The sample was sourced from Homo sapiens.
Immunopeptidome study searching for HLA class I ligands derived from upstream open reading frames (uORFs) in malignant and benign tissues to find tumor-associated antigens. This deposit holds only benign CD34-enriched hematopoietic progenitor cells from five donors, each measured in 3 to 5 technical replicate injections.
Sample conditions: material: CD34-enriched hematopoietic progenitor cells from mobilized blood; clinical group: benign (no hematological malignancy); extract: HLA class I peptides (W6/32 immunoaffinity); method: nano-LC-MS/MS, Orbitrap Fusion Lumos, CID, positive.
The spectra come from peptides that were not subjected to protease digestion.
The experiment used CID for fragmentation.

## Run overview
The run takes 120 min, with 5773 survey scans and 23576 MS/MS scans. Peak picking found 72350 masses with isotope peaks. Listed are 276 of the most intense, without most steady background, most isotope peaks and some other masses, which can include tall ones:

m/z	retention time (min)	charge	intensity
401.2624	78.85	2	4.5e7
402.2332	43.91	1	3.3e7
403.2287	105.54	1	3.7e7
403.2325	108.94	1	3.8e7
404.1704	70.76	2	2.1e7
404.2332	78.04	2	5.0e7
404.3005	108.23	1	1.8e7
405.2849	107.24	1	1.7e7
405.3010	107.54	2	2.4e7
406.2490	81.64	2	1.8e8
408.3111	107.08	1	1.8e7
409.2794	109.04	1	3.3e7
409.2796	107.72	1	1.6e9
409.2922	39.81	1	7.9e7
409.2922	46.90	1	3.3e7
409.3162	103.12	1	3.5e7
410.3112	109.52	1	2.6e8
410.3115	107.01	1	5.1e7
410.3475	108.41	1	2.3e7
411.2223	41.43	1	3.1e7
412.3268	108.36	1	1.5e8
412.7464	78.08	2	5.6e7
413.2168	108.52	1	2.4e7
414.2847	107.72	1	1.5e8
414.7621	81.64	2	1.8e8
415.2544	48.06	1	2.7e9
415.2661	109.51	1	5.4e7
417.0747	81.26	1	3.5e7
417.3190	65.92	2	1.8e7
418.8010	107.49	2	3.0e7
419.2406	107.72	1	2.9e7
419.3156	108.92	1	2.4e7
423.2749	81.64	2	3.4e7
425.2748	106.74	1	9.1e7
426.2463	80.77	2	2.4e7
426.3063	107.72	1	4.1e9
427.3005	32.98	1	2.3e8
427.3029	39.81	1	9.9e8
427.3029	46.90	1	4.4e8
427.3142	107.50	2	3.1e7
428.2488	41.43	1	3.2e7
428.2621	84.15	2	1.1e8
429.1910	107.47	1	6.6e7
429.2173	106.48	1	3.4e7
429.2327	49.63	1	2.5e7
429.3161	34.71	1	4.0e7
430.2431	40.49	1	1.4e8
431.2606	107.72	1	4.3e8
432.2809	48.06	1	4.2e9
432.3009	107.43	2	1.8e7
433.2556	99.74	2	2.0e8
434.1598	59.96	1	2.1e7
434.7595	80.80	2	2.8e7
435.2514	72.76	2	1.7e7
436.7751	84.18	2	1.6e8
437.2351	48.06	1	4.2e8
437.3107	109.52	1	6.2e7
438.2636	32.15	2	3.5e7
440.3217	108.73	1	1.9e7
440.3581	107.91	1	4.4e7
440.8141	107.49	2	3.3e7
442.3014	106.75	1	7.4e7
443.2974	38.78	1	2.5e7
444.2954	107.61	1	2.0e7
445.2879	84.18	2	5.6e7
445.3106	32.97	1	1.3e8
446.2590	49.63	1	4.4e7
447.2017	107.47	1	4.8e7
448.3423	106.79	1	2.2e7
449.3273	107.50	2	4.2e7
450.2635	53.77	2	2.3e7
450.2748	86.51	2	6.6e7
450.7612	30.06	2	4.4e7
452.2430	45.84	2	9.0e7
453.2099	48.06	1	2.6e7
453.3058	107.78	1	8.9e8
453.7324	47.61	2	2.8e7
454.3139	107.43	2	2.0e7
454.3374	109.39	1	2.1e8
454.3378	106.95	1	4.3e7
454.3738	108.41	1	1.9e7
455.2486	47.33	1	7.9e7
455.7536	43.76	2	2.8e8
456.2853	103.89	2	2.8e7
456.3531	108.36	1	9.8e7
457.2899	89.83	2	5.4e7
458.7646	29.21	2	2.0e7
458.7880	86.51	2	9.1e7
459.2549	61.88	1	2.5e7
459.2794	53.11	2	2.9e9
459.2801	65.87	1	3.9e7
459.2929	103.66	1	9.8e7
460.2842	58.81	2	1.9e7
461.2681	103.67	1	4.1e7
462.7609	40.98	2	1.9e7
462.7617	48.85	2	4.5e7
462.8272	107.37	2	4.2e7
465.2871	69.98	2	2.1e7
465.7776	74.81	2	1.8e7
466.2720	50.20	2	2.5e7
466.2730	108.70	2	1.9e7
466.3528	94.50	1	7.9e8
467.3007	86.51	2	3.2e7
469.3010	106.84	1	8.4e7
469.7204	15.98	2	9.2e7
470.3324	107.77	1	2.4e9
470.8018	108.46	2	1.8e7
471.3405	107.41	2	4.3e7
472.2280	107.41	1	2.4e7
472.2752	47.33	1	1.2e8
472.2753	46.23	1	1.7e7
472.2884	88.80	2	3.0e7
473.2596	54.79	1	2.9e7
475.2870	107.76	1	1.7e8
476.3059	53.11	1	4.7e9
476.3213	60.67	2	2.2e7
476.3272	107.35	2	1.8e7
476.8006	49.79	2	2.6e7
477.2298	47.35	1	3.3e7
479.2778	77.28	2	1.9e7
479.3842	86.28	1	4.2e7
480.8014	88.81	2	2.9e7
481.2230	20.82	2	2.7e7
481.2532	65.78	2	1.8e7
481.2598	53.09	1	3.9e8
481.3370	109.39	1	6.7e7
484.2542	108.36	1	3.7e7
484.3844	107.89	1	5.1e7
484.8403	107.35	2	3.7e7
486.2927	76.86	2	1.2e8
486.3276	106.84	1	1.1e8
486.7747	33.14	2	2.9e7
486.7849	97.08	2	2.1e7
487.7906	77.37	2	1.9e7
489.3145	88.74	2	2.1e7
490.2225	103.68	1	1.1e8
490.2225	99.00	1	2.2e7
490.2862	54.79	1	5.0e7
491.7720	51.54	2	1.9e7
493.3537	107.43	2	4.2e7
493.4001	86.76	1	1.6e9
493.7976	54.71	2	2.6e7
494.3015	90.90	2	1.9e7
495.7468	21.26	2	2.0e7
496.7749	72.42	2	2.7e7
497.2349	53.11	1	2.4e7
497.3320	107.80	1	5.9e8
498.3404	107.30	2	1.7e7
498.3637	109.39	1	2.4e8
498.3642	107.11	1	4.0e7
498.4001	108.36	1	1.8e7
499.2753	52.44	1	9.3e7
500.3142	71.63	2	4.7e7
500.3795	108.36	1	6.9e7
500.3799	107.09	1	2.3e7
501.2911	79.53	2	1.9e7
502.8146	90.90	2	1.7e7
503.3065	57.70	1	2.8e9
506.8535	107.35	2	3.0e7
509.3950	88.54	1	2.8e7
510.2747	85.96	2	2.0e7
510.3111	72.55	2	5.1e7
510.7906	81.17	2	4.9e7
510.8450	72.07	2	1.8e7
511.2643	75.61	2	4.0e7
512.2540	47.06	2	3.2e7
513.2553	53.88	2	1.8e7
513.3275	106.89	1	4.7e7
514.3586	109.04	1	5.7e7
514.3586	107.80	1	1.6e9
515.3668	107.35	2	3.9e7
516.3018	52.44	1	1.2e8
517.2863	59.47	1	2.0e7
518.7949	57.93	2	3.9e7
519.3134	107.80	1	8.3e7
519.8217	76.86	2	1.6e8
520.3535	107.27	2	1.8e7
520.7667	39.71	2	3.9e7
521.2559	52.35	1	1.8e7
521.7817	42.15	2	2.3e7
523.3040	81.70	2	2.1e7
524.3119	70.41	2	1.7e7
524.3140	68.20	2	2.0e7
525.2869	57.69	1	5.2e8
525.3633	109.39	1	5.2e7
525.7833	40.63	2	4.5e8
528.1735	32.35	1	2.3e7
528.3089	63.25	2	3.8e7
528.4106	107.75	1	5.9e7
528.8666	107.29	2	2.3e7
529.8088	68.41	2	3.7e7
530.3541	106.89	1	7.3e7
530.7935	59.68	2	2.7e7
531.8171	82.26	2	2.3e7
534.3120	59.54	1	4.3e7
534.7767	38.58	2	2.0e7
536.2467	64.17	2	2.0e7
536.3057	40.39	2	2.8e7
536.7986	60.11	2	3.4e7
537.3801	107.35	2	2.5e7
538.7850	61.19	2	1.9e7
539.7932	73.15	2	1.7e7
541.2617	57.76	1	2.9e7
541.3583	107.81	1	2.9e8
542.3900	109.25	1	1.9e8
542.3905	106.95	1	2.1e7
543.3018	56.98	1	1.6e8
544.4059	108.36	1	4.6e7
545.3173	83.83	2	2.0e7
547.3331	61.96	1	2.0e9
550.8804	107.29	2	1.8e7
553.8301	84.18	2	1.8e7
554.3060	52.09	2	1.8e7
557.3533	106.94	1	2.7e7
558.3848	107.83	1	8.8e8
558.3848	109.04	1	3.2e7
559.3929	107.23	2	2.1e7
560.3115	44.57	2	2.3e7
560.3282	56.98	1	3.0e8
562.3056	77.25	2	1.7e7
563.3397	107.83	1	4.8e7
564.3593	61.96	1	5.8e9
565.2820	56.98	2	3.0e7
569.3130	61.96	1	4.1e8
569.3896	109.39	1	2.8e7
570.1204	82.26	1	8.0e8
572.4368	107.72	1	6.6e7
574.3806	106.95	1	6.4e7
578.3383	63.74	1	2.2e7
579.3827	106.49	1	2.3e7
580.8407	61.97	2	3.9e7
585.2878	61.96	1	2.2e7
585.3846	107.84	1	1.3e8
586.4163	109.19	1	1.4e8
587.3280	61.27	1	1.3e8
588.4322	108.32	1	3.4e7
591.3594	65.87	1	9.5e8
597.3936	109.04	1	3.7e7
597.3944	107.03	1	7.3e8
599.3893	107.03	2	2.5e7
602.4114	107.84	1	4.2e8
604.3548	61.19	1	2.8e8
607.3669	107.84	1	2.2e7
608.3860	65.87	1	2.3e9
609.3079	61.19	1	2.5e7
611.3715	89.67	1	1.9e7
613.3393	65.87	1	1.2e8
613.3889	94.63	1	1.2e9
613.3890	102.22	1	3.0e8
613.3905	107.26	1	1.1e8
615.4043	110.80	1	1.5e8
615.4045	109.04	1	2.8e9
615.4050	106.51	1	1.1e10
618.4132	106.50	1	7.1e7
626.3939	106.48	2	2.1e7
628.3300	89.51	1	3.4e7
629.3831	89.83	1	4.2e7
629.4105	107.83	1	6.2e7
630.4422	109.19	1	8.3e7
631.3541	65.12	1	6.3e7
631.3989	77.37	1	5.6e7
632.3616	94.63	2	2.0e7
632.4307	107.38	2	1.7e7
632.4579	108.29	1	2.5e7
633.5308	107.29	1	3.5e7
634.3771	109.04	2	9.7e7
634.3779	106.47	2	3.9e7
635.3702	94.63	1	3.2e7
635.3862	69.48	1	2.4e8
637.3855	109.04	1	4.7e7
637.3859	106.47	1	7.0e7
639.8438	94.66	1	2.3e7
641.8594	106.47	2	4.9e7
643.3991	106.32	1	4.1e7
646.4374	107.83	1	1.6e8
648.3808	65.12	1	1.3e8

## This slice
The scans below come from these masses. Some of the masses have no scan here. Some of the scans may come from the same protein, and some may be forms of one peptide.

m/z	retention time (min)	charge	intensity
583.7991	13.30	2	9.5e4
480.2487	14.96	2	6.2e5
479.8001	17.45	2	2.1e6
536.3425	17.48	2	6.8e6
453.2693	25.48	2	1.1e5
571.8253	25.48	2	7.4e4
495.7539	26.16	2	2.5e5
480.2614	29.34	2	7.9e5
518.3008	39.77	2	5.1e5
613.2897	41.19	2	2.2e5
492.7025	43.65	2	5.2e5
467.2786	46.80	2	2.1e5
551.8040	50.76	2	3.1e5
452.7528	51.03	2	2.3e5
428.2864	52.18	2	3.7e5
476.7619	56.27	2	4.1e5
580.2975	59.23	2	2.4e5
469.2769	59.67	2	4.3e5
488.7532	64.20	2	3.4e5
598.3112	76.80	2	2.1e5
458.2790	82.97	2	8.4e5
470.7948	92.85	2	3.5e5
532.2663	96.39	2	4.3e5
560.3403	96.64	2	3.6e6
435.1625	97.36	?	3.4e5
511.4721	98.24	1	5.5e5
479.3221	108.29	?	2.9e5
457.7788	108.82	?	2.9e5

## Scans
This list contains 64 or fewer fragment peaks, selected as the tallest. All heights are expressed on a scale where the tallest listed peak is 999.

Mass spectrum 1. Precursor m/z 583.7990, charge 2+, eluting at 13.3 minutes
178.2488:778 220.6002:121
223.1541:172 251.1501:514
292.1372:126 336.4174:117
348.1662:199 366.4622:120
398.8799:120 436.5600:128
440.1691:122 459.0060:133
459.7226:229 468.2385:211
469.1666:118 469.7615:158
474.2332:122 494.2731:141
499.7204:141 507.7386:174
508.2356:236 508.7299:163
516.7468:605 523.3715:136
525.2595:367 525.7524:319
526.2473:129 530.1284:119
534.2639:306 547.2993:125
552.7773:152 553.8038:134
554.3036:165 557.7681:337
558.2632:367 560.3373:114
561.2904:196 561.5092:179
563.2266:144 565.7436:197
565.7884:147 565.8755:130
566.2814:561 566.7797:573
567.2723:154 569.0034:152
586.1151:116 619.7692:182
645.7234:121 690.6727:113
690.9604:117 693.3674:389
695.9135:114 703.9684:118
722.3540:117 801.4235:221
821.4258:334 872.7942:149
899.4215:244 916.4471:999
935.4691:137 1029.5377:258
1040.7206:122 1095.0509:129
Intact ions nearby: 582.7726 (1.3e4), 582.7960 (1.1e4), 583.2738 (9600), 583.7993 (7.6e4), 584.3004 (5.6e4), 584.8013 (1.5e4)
Call: HLDKAQQNNV (confidence 0.99)
Source protein: Small ribosomal subunit protein eS7 (RPS7, P62081)
Ion assignments: 223.1541 a2; 251.1501 b2; 348.1662 b3-H2O; 459.7226 b8-NH3++; 468.2385 b8++; 474.2332 y4; 494.2731 b4; 516.7468 b9-NH3++; 525.2595 b9++; 547.2993 b5-H2O; 693.3674 b6; 801.4235 y7; 821.4258 b7; 899.4215 y8-NH3; 916.4471 y8; 935.4691 b8; 1029.5377 y9

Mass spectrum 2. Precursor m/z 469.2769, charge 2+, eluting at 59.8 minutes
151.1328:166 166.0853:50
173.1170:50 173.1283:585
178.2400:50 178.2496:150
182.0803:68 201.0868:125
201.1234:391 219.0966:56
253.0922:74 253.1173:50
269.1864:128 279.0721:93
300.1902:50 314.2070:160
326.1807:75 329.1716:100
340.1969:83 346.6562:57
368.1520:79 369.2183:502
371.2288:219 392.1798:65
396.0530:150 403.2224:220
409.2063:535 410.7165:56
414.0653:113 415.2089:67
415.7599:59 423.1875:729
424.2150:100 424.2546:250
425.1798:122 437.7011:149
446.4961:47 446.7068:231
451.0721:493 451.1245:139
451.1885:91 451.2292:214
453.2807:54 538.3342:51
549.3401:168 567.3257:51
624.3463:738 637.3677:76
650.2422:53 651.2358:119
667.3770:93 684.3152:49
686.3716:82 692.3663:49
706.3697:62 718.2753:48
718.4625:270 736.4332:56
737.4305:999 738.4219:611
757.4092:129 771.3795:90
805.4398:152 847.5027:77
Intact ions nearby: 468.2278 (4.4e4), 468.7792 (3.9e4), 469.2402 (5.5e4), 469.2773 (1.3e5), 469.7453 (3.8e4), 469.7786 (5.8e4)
Call: SLIGNLHLA (confidence 0.99)
Source protein: RNA polymerase-associated protein CTR9 homolog (CTR9, Q6PD62)
Ion assignments: 173.1283 a2; 201.1234 b2; 314.2070 b3; 340.1969 y3; 369.2183 y7++; 371.2288 b4; 453.2807 y4; 567.3257 y5; 624.3463 y6; 737.4305 y7

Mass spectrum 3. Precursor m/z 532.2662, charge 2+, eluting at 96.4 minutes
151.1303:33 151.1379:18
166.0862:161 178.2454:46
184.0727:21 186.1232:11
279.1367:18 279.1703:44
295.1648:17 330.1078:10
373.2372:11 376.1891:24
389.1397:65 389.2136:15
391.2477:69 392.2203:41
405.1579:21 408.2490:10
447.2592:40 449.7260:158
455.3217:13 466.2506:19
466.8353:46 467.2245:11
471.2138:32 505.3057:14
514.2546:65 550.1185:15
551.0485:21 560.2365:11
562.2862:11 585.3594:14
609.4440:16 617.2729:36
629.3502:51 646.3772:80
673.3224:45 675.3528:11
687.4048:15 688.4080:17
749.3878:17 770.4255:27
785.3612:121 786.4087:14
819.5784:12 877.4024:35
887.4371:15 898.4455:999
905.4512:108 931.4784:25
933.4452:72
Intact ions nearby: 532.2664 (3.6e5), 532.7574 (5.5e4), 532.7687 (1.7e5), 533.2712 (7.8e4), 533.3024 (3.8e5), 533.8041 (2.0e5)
Call: APWFDPAIF (confidence 0.99)
Source protein: GMP synthase [glutamine-hydrolyzing] (GMPS, P49915)
Ion assignments: 166.0862 y1; 279.1703 y2; 447.2592 y4; 562.2862 y5; 617.2729 b5; 785.3612 b7; 898.4455 b8
Looks chimeric with: ALMDEILM[+15.9949]L/2 at m/z 532.77, with 279.1367 y2; 392.2203 y3; 505.3057 y4; 560.2365 b5; 673.3224 b6; 786.4087 b7; 933.4452 b8

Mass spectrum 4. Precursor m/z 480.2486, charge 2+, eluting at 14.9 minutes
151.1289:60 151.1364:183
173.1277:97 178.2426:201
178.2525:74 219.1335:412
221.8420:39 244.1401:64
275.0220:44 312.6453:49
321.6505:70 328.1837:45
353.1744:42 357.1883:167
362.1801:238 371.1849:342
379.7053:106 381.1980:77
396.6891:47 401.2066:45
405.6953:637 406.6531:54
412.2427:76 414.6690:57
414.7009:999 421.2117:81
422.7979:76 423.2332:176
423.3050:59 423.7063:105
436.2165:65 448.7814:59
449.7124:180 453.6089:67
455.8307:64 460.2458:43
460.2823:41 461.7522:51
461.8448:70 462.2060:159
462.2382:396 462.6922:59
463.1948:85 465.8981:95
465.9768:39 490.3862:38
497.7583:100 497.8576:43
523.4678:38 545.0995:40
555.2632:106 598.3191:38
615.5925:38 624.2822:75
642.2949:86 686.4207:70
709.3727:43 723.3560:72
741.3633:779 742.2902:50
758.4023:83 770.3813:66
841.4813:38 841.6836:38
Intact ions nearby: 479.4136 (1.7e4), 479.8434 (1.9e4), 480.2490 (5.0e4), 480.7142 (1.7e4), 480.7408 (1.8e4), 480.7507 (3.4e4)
Call: SRHSSSVSL (confidence 0.99)
Source protein: SLAIN motif-containing protein 1 (SLAIN1, Q8ND83)
Ion assignments: 219.1335 y2; 244.1401 b2; 312.6453 b6-H2O++; 321.6505 b6++; 362.1801 b7-H2O++; 371.1849 b7++; 381.1980 b3; 405.6953 b8-H2O++; 414.7009 b8++; 555.2632 b5; 624.2822 b6-H2O; 642.2949 b6; 723.3560 b7-H2O; 741.3633 b7

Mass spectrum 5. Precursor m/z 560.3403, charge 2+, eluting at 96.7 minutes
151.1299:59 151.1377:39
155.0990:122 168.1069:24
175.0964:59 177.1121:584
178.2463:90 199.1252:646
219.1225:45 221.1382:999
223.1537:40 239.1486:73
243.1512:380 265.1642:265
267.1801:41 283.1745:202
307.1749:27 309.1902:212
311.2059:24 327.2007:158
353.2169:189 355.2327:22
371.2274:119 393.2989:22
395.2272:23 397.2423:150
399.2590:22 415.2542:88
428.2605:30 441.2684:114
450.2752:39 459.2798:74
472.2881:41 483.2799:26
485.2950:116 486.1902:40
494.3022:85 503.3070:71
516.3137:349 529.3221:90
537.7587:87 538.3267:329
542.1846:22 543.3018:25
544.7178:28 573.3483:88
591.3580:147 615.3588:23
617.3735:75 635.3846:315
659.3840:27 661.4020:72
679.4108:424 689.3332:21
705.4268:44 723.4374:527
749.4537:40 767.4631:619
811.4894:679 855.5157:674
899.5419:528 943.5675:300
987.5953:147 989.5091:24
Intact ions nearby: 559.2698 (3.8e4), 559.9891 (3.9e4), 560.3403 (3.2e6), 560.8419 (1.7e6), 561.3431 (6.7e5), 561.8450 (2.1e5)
Call: none found

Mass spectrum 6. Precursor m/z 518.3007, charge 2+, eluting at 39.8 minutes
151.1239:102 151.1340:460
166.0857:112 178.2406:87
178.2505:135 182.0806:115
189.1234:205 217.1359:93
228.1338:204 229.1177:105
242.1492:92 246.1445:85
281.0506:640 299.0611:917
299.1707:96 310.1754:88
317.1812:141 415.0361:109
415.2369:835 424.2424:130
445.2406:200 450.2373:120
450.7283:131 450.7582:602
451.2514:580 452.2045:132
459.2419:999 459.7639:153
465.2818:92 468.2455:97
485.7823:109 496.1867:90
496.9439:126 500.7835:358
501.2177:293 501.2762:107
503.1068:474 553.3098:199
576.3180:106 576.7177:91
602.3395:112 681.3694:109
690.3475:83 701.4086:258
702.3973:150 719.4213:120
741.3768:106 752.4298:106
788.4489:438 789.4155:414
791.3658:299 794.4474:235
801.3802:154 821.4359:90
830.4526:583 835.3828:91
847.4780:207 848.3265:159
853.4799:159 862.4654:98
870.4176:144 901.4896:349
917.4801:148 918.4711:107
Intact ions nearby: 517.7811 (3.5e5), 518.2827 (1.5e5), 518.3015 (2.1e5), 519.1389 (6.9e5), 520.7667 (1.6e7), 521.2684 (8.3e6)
Call: QLLQHVQAV (confidence 0.99)
Source protein: Dynein axonemal assembly factor 5 (DNAAF5, Q86Y56)
Ion assignments: 189.1234 y2; 242.1492 b2; 299.1707 y3-H2O; 317.1812 y3; 415.2369 b7-H2O++; 424.2424 b7++; 450.7582 b8-H2O++; 451.2514 b8-NH3++; 459.7639 b8++; 465.2818 b4-H2O; 553.3098 y5; 602.3395 b5-H2O; 681.3694 y6; 701.4086 b6-H2O; 702.3973 b6-NH3; 719.4213 b6; 794.4474 y7; 830.4526 b7-NH3; 847.4780 b7; 901.4896 b8-NH3

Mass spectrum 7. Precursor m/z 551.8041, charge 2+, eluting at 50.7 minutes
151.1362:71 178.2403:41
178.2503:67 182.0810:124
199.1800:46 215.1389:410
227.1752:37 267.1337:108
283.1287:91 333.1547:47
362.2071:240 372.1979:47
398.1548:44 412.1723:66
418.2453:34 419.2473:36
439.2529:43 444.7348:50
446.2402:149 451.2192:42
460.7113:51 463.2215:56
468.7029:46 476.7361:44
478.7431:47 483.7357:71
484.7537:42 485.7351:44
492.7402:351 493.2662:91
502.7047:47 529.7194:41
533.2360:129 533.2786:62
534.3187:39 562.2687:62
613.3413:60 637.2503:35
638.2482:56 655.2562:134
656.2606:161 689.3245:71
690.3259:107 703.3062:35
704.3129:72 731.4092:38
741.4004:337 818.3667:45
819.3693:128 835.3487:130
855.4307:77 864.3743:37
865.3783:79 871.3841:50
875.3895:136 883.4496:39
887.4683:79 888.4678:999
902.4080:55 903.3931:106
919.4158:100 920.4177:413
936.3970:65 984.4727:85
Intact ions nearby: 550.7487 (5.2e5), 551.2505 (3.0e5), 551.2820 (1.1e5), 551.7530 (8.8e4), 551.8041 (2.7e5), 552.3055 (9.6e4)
Call: SQRAGLQFPV (confidence 0.99)
Source protein: Histone H2A.Z (H2AZ1, P0C0S5) (or a close relative)
Ion assignments: 215.1389 y2; 362.2071 y3; 372.1979 b3; 444.7348 b8++; 446.2402 int. GLQF; 484.7537 b9-NH3++; 493.2662 b9++; 613.3413 b6; 731.4092 y7; 741.4004 b7; 888.4678 b8

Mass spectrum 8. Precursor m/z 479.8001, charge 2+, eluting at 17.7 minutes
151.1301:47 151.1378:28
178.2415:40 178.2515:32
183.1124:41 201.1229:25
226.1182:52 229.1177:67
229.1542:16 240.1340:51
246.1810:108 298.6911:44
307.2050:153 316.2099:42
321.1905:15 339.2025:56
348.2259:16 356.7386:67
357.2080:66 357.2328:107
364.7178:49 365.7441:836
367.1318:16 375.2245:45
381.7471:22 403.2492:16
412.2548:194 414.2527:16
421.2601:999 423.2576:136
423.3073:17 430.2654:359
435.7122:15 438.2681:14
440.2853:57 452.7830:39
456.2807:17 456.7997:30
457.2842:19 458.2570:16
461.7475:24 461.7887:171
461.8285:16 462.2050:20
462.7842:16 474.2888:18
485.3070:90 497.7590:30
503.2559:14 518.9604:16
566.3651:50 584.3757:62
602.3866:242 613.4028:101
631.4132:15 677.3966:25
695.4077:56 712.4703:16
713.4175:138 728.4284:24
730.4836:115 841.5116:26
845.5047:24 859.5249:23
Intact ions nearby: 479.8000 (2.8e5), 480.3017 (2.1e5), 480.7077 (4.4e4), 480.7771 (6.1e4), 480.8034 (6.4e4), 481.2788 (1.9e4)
Call: LDKKVEKV (confidence 0.99)
Source protein: Heat shock protein HSP 90-beta (HSP90AB1, P08238) (or a close relative)
Ion assignments: 201.1229 a2; 229.1177 b2; 229.1542 y2-NH3; 246.1810 y2; 339.2025 b3-H2O; 356.7386 y6-H2O++; 357.2328 y6-NH3++; 365.7441 y6++; 375.2245 y3; 412.2548 b7-H2O++; 414.2527 y7-H2O++; 421.2601 b7++; 423.2576 y7++; 456.2807 y4-H2O; 474.2888 y4; 485.3070 b4; 566.3651 b5-H2O; 584.3757 b5; 602.3866 y5; 695.4077 b6-H2O; 712.4703 y6-H2O; 713.4175 b6; 730.4836 y6; 841.5116 b7; 845.5047 y7

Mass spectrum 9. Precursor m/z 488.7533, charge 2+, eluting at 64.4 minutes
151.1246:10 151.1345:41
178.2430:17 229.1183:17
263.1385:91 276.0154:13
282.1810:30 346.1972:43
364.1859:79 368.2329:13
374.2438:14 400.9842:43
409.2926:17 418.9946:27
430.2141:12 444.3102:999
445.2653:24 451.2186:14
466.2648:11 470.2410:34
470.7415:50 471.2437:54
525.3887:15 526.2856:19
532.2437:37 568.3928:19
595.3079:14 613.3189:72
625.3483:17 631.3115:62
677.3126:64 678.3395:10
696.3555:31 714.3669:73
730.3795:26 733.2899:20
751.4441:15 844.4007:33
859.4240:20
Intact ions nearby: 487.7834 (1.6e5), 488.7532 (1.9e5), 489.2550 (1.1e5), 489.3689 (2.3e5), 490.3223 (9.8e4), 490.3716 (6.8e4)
Call: LSVPESTPF (confidence 0.98)
Source protein: Ubiquitin-fold modifier 1 (UFM1, P61960)
Ion assignments: 263.1385 y2; 282.1810 b3-H2O; 364.1859 y3; 451.2186 y4; 526.2856 b5; 595.3079 b6-H2O; 613.3189 b6; 677.3126 y6; 696.3555 b7-H2O; 714.3669 b7

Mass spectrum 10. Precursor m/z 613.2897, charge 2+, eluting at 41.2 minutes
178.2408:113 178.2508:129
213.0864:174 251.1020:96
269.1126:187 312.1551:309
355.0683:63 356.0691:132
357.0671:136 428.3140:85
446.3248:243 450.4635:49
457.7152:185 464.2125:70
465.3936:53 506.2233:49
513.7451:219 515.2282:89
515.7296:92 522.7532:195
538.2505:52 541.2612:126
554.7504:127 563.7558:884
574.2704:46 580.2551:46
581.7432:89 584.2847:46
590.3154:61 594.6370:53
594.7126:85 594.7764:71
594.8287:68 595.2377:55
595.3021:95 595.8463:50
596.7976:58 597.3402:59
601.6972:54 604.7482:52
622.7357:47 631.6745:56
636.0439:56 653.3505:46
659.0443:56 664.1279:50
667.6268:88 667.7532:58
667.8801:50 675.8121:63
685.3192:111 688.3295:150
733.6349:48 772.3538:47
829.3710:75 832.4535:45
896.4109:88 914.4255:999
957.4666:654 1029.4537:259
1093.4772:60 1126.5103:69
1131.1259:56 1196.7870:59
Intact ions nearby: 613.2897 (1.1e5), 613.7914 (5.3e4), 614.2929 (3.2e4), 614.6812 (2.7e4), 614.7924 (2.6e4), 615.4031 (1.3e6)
Call: VPDPEFSGKSY (confidence 0.99)
Source protein: Sortilin-related receptor (SORL1, Q92673)
Ion assignments: 213.0864 int. PD; 251.1020 y2-H2O; 269.1126 y2; 312.1551 b3; 457.7152 y8++; 506.2233 y9-H2O++; 513.7451 b10-H2O++; 515.2282 y9++; 515.7296 y9++ isotope; 522.7532 b10++; 538.2505 b5; 541.2612 y5; 554.7504 y10-H2O++; 563.7558 y10++; 685.3192 b6; 688.3295 y6; 772.3538 b7; 829.3710 b8; 896.4109 y8-H2O; 914.4255 y8; 957.4666 b9; 1029.4537 y9; 1126.5103 y10

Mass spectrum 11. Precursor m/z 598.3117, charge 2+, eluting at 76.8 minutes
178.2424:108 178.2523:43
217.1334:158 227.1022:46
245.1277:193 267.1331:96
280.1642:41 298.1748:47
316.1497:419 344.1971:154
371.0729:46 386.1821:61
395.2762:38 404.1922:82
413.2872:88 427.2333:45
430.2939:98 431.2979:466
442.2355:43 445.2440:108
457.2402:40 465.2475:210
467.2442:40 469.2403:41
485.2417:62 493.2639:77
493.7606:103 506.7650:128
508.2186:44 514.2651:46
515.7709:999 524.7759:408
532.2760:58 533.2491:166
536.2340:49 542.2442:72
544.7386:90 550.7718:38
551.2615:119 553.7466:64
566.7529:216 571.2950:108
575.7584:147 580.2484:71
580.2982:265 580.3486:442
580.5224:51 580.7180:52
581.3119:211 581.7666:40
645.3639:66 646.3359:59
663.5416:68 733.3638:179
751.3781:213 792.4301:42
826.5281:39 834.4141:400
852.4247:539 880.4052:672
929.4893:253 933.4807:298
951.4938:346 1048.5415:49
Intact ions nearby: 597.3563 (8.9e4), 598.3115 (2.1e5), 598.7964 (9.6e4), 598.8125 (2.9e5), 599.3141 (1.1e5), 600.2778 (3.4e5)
Call: FPVTSIFHTF (confidence 0.99)
Source protein: Voltage-gated potassium channel regulatory subunit KCNG1 (KCNG1, Q9UIX4) (or a close relative)
Ion assignments: 217.1334 a2; 245.1277 b2; 267.1331 y2; 280.1642 int. PVT-H2O; 298.1748 int. PVT; 344.1971 b3; 386.1821 y3-H2O; 404.1922 y3; 427.2333 b4-H2O; 445.2440 b4; 465.2475 b8++; 467.2442 y8-H2O++; 506.7650 b9-H2O++; 514.2651 b5-H2O; 515.7709 b9++; 524.7759 y9++; 532.2760 b5; 533.2491 y4-H2O; 551.2615 y4; 645.3639 b6; 646.3359 y5-H2O; 733.3638 y6-H2O; 751.3781 y6; 792.4301 b7; 834.4141 y7-H2O; 852.4247 y7; 929.4893 b8; 933.4807 y8-H2O; 951.4938 y8; 1048.5415 y9

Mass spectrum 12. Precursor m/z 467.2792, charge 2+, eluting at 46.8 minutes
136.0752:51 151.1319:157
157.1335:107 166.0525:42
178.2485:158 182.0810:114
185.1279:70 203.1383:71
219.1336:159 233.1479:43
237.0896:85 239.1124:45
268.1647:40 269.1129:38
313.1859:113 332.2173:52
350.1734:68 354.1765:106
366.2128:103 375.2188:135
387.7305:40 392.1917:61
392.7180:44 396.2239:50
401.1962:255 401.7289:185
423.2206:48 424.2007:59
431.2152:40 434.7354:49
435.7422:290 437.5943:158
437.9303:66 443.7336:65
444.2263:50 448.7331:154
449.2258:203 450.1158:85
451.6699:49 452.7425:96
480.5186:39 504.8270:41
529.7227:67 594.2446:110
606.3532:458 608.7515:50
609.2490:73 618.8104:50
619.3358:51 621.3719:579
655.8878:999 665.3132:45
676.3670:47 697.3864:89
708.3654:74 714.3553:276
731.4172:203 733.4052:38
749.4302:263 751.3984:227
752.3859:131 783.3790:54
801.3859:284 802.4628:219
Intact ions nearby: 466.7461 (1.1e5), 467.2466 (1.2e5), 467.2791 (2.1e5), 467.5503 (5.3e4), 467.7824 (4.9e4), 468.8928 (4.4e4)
Call: ALQPHLAAI (confidence 0.99)
Source protein: Dynein axonemal assembly factor 5 (DNAAF5, Q86Y56)
Ion assignments: 157.1335 a2; 185.1279 b2; 203.1383 y2; 313.1859 b3; 366.2128 b7++; 375.2188 y7++; 401.7289 b8++; 621.3719 y6; 731.4172 b7; 749.4302 y7; 802.4628 b8

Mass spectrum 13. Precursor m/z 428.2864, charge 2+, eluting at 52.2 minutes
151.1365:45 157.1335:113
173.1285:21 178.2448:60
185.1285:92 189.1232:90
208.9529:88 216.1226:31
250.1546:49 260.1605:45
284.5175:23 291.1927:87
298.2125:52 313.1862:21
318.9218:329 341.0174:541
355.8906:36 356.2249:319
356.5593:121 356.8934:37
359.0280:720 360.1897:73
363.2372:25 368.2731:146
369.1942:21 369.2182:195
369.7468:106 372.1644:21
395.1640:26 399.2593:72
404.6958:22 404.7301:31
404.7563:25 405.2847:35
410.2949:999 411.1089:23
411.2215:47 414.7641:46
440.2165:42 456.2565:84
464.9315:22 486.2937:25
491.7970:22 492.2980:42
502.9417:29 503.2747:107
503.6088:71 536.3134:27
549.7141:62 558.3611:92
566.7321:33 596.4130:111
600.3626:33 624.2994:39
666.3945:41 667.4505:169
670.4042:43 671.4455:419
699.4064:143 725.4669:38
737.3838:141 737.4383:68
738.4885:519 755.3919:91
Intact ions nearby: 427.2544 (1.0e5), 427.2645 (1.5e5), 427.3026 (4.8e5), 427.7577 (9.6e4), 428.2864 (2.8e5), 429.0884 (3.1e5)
Call: ALLKGLAAV (confidence 0.99)
Source protein: Ubiquitin carboxyl-terminal hydrolase 38 (USP38, Q8NB14) (or a close relative)
Ion assignments: 157.1335 a2; 185.1285 b2; 189.1232 y2; 260.1605 y3; 298.2125 b3; 313.1862 int. GLAA; 369.7468 b8++; 558.3611 y6; 596.4130 b6; 667.4505 b7; 671.4455 y7; 738.4885 b8

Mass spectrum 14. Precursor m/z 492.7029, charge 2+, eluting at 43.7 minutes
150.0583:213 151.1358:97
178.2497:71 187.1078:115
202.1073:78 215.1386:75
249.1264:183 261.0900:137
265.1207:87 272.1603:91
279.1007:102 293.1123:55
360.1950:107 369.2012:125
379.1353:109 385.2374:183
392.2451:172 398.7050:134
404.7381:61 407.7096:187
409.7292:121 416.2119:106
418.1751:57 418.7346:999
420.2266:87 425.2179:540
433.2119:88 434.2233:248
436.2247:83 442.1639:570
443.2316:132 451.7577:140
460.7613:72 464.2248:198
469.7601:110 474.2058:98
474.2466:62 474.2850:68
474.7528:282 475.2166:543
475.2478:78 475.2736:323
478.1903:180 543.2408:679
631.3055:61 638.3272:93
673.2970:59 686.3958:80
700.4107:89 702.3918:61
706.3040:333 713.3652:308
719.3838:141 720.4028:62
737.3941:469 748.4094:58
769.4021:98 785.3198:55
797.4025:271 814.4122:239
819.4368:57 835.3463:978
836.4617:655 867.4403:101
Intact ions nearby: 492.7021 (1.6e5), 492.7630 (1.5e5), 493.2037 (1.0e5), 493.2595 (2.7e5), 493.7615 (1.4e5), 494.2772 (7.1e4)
Call: SPDSGVYEM (confidence 0.90)
Source protein: Protein mono-ADP-ribosyltransferase PARP14 (PARP14, Q460N5)
Ion assignments: 150.0583 y1; 261.0900 y2-H2O; 279.1007 y2; 442.1639 y3; 543.2408 b6; 706.3040 b7; 835.3463 b8
Looks chimeric with: GLTPHLTM[+15.9949]V/2 at m/z 492.76, with 265.1207 y2; 272.1603 b3; 713.3652 y6; 720.4028 b7; 814.4122 y7; 867.4403 b8

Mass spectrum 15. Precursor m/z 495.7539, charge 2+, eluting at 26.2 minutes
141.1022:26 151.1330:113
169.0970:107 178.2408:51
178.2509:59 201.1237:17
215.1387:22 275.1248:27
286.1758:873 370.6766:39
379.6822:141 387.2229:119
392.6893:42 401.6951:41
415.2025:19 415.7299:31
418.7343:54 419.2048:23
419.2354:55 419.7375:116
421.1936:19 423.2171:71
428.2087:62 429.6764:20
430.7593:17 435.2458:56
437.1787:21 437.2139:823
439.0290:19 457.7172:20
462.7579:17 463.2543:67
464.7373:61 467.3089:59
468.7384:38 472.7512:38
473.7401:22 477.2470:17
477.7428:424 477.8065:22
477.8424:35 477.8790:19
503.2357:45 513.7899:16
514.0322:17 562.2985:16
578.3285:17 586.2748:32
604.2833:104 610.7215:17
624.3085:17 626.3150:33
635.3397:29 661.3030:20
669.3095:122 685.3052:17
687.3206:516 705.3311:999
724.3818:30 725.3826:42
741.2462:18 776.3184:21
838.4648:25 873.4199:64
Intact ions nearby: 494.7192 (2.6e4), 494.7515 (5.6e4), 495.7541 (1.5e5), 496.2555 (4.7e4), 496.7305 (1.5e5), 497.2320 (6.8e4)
Call: HHDLTTPAV (confidence 0.99)
Source protein: Nuclear protein MDM1 (MDM1, Q8TC05)
Ion assignments: 141.1022 int. PA-CO; 169.0970 int. PA; 215.1387 int. LT; 275.1248 b2; 286.1758 y3; 387.2229 y4; 392.6893 b7-H2O++; 401.6951 b7++; 428.2087 b8-H2O++; 437.2139 b8++; 503.2357 b4; 586.2748 b5-H2O; 604.2833 b5; 687.3206 b6-H2O; 705.3311 b6; 873.4199 b8

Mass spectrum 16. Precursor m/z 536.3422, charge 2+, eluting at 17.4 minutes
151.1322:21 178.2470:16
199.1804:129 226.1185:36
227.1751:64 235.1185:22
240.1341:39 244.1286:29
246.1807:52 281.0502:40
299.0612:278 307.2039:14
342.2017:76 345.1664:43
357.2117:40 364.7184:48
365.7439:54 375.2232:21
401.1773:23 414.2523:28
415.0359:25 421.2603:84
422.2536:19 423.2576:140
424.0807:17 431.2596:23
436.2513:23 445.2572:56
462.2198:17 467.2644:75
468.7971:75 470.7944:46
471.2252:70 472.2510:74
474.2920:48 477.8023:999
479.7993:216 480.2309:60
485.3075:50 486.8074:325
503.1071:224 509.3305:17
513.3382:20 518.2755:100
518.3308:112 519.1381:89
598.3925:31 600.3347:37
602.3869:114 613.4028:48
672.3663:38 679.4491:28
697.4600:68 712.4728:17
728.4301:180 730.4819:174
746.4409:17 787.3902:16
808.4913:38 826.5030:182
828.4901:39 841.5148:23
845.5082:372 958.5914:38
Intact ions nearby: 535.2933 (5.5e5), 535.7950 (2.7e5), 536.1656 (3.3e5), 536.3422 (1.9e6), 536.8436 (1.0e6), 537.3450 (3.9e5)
Against scan 8, this peptide measures about 113.08 Da heavier. The peaks in common include that scan's y2, y3, y4, y5, y6, y6++, y7 and y7++. Moved by the same mass, divided by the ion's charge: scan 8's b2 to 342.2017 (b3 here), b4 to 598.3925 (b5 here), b5 to 697.4600 (b6 here), b6 to 826.5030 (b7 here), b7++ to 477.8023 (b8++ here).
Call: ILDKKVEKV (confidence 0.99)
Source protein: Heat shock protein HSP 90-beta (HSP90AB1, P08238) (or a close relative)
Ion assignments: 199.1804 a2; 227.1751 b2; 244.1286 int. DK; 246.1807 y2; 342.2017 b3; 357.2117 y3-H2O; 365.7439 y6++; 375.2232 y3; 414.2523 y7-H2O++; 423.2576 y7++; 468.7971 b8-H2O++; 470.7944 y8-H2O++; 474.2920 y4; 477.8023 b8++; 479.7993 y8++; 485.3075 int. LDKK; 598.3925 b5; 602.3869 y5; 679.4491 b6-H2O; 697.4600 b6; 712.4728 y6-H2O; 730.4819 y6; 808.4913 b7-H2O; 826.5030 b7; 845.5082 y7; 958.5914 y8

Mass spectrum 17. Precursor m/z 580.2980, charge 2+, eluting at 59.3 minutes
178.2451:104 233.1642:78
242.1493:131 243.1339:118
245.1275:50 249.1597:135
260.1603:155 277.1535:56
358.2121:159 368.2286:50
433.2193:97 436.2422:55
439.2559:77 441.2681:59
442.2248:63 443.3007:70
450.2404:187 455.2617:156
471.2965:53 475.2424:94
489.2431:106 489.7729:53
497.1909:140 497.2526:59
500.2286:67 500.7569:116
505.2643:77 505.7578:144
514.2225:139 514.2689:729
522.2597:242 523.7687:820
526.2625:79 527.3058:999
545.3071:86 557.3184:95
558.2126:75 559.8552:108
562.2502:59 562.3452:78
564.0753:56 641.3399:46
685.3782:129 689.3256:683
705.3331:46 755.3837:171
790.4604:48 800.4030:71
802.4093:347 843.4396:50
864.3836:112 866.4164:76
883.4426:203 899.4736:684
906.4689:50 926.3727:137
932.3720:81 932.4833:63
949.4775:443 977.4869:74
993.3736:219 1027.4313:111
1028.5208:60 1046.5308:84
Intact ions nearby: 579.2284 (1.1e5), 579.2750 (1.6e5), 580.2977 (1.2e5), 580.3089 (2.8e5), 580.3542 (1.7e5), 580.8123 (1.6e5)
Call: YLQNWSHVL (confidence 0.90)
Source protein: COP9 signalosome complex subunit 1 (GPS1, Q13098)
Ion assignments: 249.1597 a2; 277.1535 b2; 368.2286 y3; 433.2193 y7-H2O++; 442.2248 y7++; 455.2617 y4; 641.3399 y5; 705.3331 b5; 755.3837 y6; 866.4164 y7-NH3; 883.4426 y7
Looks chimeric with: LPFIYRTSY/2 at m/z 580.31, with 358.2121 b3; 471.2965 b4; 526.2625 y4; 689.3256 y5; 790.4604 b6; 802.4093 y6; 949.4775 y7; 1046.5308 y8

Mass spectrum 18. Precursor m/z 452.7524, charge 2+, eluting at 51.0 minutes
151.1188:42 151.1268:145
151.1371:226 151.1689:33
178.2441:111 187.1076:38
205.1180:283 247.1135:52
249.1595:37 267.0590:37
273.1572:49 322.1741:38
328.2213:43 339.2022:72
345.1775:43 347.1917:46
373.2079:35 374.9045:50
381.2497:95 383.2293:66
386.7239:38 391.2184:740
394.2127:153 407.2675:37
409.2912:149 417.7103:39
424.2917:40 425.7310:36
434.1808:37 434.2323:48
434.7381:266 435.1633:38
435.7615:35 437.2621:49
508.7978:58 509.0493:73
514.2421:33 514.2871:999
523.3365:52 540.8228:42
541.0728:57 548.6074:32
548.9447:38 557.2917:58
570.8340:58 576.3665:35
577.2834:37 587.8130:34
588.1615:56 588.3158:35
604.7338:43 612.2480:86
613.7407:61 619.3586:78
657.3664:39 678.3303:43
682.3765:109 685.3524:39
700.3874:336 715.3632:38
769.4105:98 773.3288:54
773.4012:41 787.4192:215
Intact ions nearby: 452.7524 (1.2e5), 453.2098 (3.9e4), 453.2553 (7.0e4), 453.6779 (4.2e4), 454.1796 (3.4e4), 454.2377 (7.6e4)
Call: ILTGESVSV (confidence 0.99)
Source protein: Sarcoplasmic/endoplasmic reticulum calcium ATPase 3 (ATP2A3, Q93084) (or a close relative)
Ion assignments: 187.1076 y2-H2O; 205.1180 y2; 328.2213 b3; 373.2079 y4-H2O; 391.2184 y4; 514.2871 b5; 577.2834 y6; 678.3303 y7; 682.3765 b7-H2O; 700.3874 b7; 769.4105 b8-H2O; 773.4012 y8-H2O; 787.4192 b8

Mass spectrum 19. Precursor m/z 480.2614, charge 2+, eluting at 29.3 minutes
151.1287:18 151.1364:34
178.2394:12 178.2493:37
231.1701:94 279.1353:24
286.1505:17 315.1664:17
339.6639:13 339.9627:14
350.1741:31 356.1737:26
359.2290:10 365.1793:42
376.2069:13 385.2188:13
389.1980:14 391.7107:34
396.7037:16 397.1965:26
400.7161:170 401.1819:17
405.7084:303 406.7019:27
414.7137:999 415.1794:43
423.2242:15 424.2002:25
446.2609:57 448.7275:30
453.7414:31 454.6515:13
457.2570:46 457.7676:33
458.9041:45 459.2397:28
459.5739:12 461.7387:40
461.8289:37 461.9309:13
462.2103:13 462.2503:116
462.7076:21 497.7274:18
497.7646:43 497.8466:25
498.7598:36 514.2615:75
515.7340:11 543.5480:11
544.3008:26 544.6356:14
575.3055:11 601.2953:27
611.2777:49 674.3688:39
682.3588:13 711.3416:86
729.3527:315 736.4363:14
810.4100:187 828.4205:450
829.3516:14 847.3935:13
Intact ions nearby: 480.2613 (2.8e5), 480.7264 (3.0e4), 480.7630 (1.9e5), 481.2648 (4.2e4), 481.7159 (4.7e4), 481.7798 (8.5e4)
Call: ERVESQVL (confidence 0.99)
Source protein: Storkhead-box protein 1 (STOX1, Q6ZVD7)
Ion assignments: 231.1701 y2; 286.1505 b2; 315.1664 int. SQV; 356.1737 b6-H2O++; 359.2290 y3; 365.1793 b6++; 385.2188 b3; 405.7084 b7-H2O++; 414.7137 b7++; 446.2609 y4; 514.2615 b4; 575.3055 y5; 601.2953 b5; 674.3688 y6; 711.3416 b6-H2O; 729.3527 b6; 810.4100 b7-H2O; 828.4205 b7

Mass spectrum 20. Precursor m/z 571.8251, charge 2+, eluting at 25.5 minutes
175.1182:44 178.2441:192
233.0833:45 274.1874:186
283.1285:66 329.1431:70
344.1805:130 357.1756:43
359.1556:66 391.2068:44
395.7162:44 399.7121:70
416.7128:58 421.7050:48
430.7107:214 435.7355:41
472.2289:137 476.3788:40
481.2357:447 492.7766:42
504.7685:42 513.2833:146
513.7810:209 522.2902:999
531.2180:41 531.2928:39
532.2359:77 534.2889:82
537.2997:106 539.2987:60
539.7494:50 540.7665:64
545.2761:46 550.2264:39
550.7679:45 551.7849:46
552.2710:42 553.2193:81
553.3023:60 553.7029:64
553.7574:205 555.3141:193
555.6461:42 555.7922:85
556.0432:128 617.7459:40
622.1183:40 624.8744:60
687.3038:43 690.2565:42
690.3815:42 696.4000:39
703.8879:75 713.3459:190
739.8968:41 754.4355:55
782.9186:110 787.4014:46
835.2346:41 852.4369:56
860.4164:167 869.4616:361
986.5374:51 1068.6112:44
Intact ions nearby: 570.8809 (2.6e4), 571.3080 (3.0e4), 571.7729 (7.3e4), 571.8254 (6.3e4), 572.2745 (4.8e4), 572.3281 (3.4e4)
Call: none found

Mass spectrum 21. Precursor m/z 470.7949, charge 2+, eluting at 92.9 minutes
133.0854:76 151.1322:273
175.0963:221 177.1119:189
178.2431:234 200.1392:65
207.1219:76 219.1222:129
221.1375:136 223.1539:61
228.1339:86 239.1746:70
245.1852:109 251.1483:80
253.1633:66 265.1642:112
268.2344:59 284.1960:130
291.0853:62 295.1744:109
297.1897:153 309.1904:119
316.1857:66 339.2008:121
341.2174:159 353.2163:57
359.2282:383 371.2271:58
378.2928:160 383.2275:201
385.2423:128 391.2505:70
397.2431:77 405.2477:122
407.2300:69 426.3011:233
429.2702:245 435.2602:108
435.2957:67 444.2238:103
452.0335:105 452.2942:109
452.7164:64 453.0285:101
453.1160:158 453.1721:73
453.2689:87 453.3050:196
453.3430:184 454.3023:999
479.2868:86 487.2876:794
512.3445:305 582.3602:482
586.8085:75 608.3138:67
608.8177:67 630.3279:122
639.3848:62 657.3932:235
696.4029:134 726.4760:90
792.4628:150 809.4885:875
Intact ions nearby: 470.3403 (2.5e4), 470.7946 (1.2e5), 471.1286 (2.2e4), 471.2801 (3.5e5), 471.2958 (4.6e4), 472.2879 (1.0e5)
Call: GLLGLQNLL (confidence 0.85); else GIIGIQNLI (confidence 0.10)
Source protein: CLIP-associating protein 1 (CLASP1, Q7Z460) (or a close relative)
Ion assignments, assuming the first: 200.1392 int. NL-CO; 228.1339 int. NL; 245.1852 y2; 284.1960 b3; 341.2174 b4; 359.2282 y3; 454.3023 b5; 487.2876 y4; 582.3602 b6; 657.3932 y6; 696.4029 b7; 792.4628 b8-NH3; 809.4885 b8

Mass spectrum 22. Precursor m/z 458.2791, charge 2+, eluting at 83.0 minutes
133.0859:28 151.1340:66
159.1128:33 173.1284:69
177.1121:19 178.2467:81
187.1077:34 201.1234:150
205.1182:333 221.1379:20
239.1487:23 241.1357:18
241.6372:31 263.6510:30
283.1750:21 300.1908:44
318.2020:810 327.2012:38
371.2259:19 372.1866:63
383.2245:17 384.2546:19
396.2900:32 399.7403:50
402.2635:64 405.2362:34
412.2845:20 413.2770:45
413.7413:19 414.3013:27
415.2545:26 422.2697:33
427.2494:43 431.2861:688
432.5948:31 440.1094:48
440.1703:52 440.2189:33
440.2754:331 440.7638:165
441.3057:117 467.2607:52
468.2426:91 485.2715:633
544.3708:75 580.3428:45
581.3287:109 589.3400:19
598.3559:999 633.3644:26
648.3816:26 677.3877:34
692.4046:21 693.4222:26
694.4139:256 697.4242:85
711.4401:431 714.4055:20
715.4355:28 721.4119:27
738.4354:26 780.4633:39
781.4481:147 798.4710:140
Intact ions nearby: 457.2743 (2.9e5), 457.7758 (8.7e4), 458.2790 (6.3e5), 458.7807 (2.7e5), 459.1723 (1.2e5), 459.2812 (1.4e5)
Call: SLGNLILSV (confidence 0.99)
Source protein: Rap1 GTPase-activating protein 2 (RAP1GAP2, Q684P5)
Ion assignments: 173.1284 a2; 187.1077 y2-H2O; 201.1234 b2; 205.1182 y2; 300.1908 y3-H2O; 318.2020 y3; 372.1866 b4; 413.2770 y4-H2O; 431.2861 y4; 467.2607 b5-H2O; 468.2426 b5-NH3; 485.2715 b5; 544.3708 y5; 580.3428 b6-H2O; 581.3287 b6-NH3; 598.3559 b6; 693.4222 b7-H2O; 694.4139 b7-NH3; 697.4242 y7-H2O; 711.4401 b7; 715.4355 y7; 780.4633 b8-H2O; 781.4481 b8-NH3; 798.4710 b8

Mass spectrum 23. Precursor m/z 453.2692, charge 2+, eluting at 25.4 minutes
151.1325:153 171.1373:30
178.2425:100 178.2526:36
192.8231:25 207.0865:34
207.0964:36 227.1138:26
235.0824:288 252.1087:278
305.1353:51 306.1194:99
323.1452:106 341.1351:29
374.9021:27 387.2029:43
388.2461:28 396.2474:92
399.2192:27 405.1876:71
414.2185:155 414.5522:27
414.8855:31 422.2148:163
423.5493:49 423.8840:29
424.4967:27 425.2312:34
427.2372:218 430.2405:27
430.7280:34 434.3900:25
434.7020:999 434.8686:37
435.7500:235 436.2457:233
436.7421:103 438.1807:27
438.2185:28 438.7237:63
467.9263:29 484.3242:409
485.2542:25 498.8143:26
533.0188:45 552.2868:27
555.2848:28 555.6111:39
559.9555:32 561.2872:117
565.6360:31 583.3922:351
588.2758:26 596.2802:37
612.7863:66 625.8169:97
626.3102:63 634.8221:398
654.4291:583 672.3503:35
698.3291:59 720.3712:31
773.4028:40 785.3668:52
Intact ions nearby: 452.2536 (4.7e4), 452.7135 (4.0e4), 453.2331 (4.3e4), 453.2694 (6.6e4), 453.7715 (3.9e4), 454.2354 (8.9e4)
Call: NHAVPRVL (confidence 0.99)
Source protein: Nucleic acid dioxygenase ALKBH1 (ALKBH1, Q13686)
Ion assignments: 235.0824 b2-NH3; 252.1087 b2; 305.1353 b3-H2O; 306.1194 b3-NH3; 323.1452 b3; 396.2474 y7++; 405.1876 b4-NH3; 422.2148 b4; 484.3242 y4; 583.3922 y5; 654.4291 y6

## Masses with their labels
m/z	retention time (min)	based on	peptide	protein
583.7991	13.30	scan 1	HLDKAQQNNV	RPS7
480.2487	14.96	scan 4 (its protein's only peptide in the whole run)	SRHSSSVSL	SLAIN1 (rests on one peptide)
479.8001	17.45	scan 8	LDKKVEKV	HSP90AB1 (or a close relative)
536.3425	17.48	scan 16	ILDKKVEKV	HSP90AB1 (or a close relative)
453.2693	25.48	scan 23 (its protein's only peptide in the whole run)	NHAVPRVL	ALKBH1 (rests on one peptide)
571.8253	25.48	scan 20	unknown	-
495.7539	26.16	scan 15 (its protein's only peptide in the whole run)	HHDLTTPAV	MDM1 (rests on one peptide)
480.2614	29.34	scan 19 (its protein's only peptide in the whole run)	ERVESQVL	STOX1 (rests on one peptide)
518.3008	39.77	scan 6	QLLQHVQAV	DNAAF5
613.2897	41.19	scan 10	VPDPEFSGKSY	SORL1
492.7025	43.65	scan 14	SPDSGVYEM	PARP14
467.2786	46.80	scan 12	ALQPHLAAI	DNAAF5
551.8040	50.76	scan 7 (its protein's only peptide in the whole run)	SQRAGLQFPV	H2AZ1 (or a close relative) (rests on one peptide)
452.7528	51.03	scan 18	ILTGESVSV	ATP2A3 (or a close relative)
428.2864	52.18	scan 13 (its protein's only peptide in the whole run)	ALLKGLAAV	USP38 (or a close relative) (rests on one peptide)
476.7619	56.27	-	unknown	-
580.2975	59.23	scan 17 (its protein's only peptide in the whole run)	YLQNWSHVL	GPS1 (rests on one peptide)
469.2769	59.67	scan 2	SLIGNLHLA	CTR9
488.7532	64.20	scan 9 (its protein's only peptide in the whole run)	LSVPESTPF	UFM1 (rests on one peptide)
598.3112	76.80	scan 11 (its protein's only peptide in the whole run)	FPVTSIFHTF	KCNG1 (or a close relative) (rests on one peptide)
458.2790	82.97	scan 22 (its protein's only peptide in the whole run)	SLGNLILSV	RAP1GAP2 (rests on one peptide)
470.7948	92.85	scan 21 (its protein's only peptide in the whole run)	GLLGLQNLL	CLASP1 (or a close relative) (rests on one peptide)
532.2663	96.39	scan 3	APWFDPAIF	GMPS
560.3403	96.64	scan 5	probably an ethoxylated polymer, one of a series with steps of C2H4O	-
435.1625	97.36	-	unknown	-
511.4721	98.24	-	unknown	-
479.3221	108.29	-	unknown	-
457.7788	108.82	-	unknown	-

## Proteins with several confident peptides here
- Scans 6 and 12: 2 peptides of Dynein axonemal assembly factor 5 (DNAAF5, Q86Y56). These scans cover residues 467-475 and 843-851 of its 855 residues.
- Scans 8 and 16: 2 peptides of Heat shock protein HSP 90-beta (HSP90AB1, P08238). These scans cover residues 570-578 of its 724 residues. Each could also come from a close relative.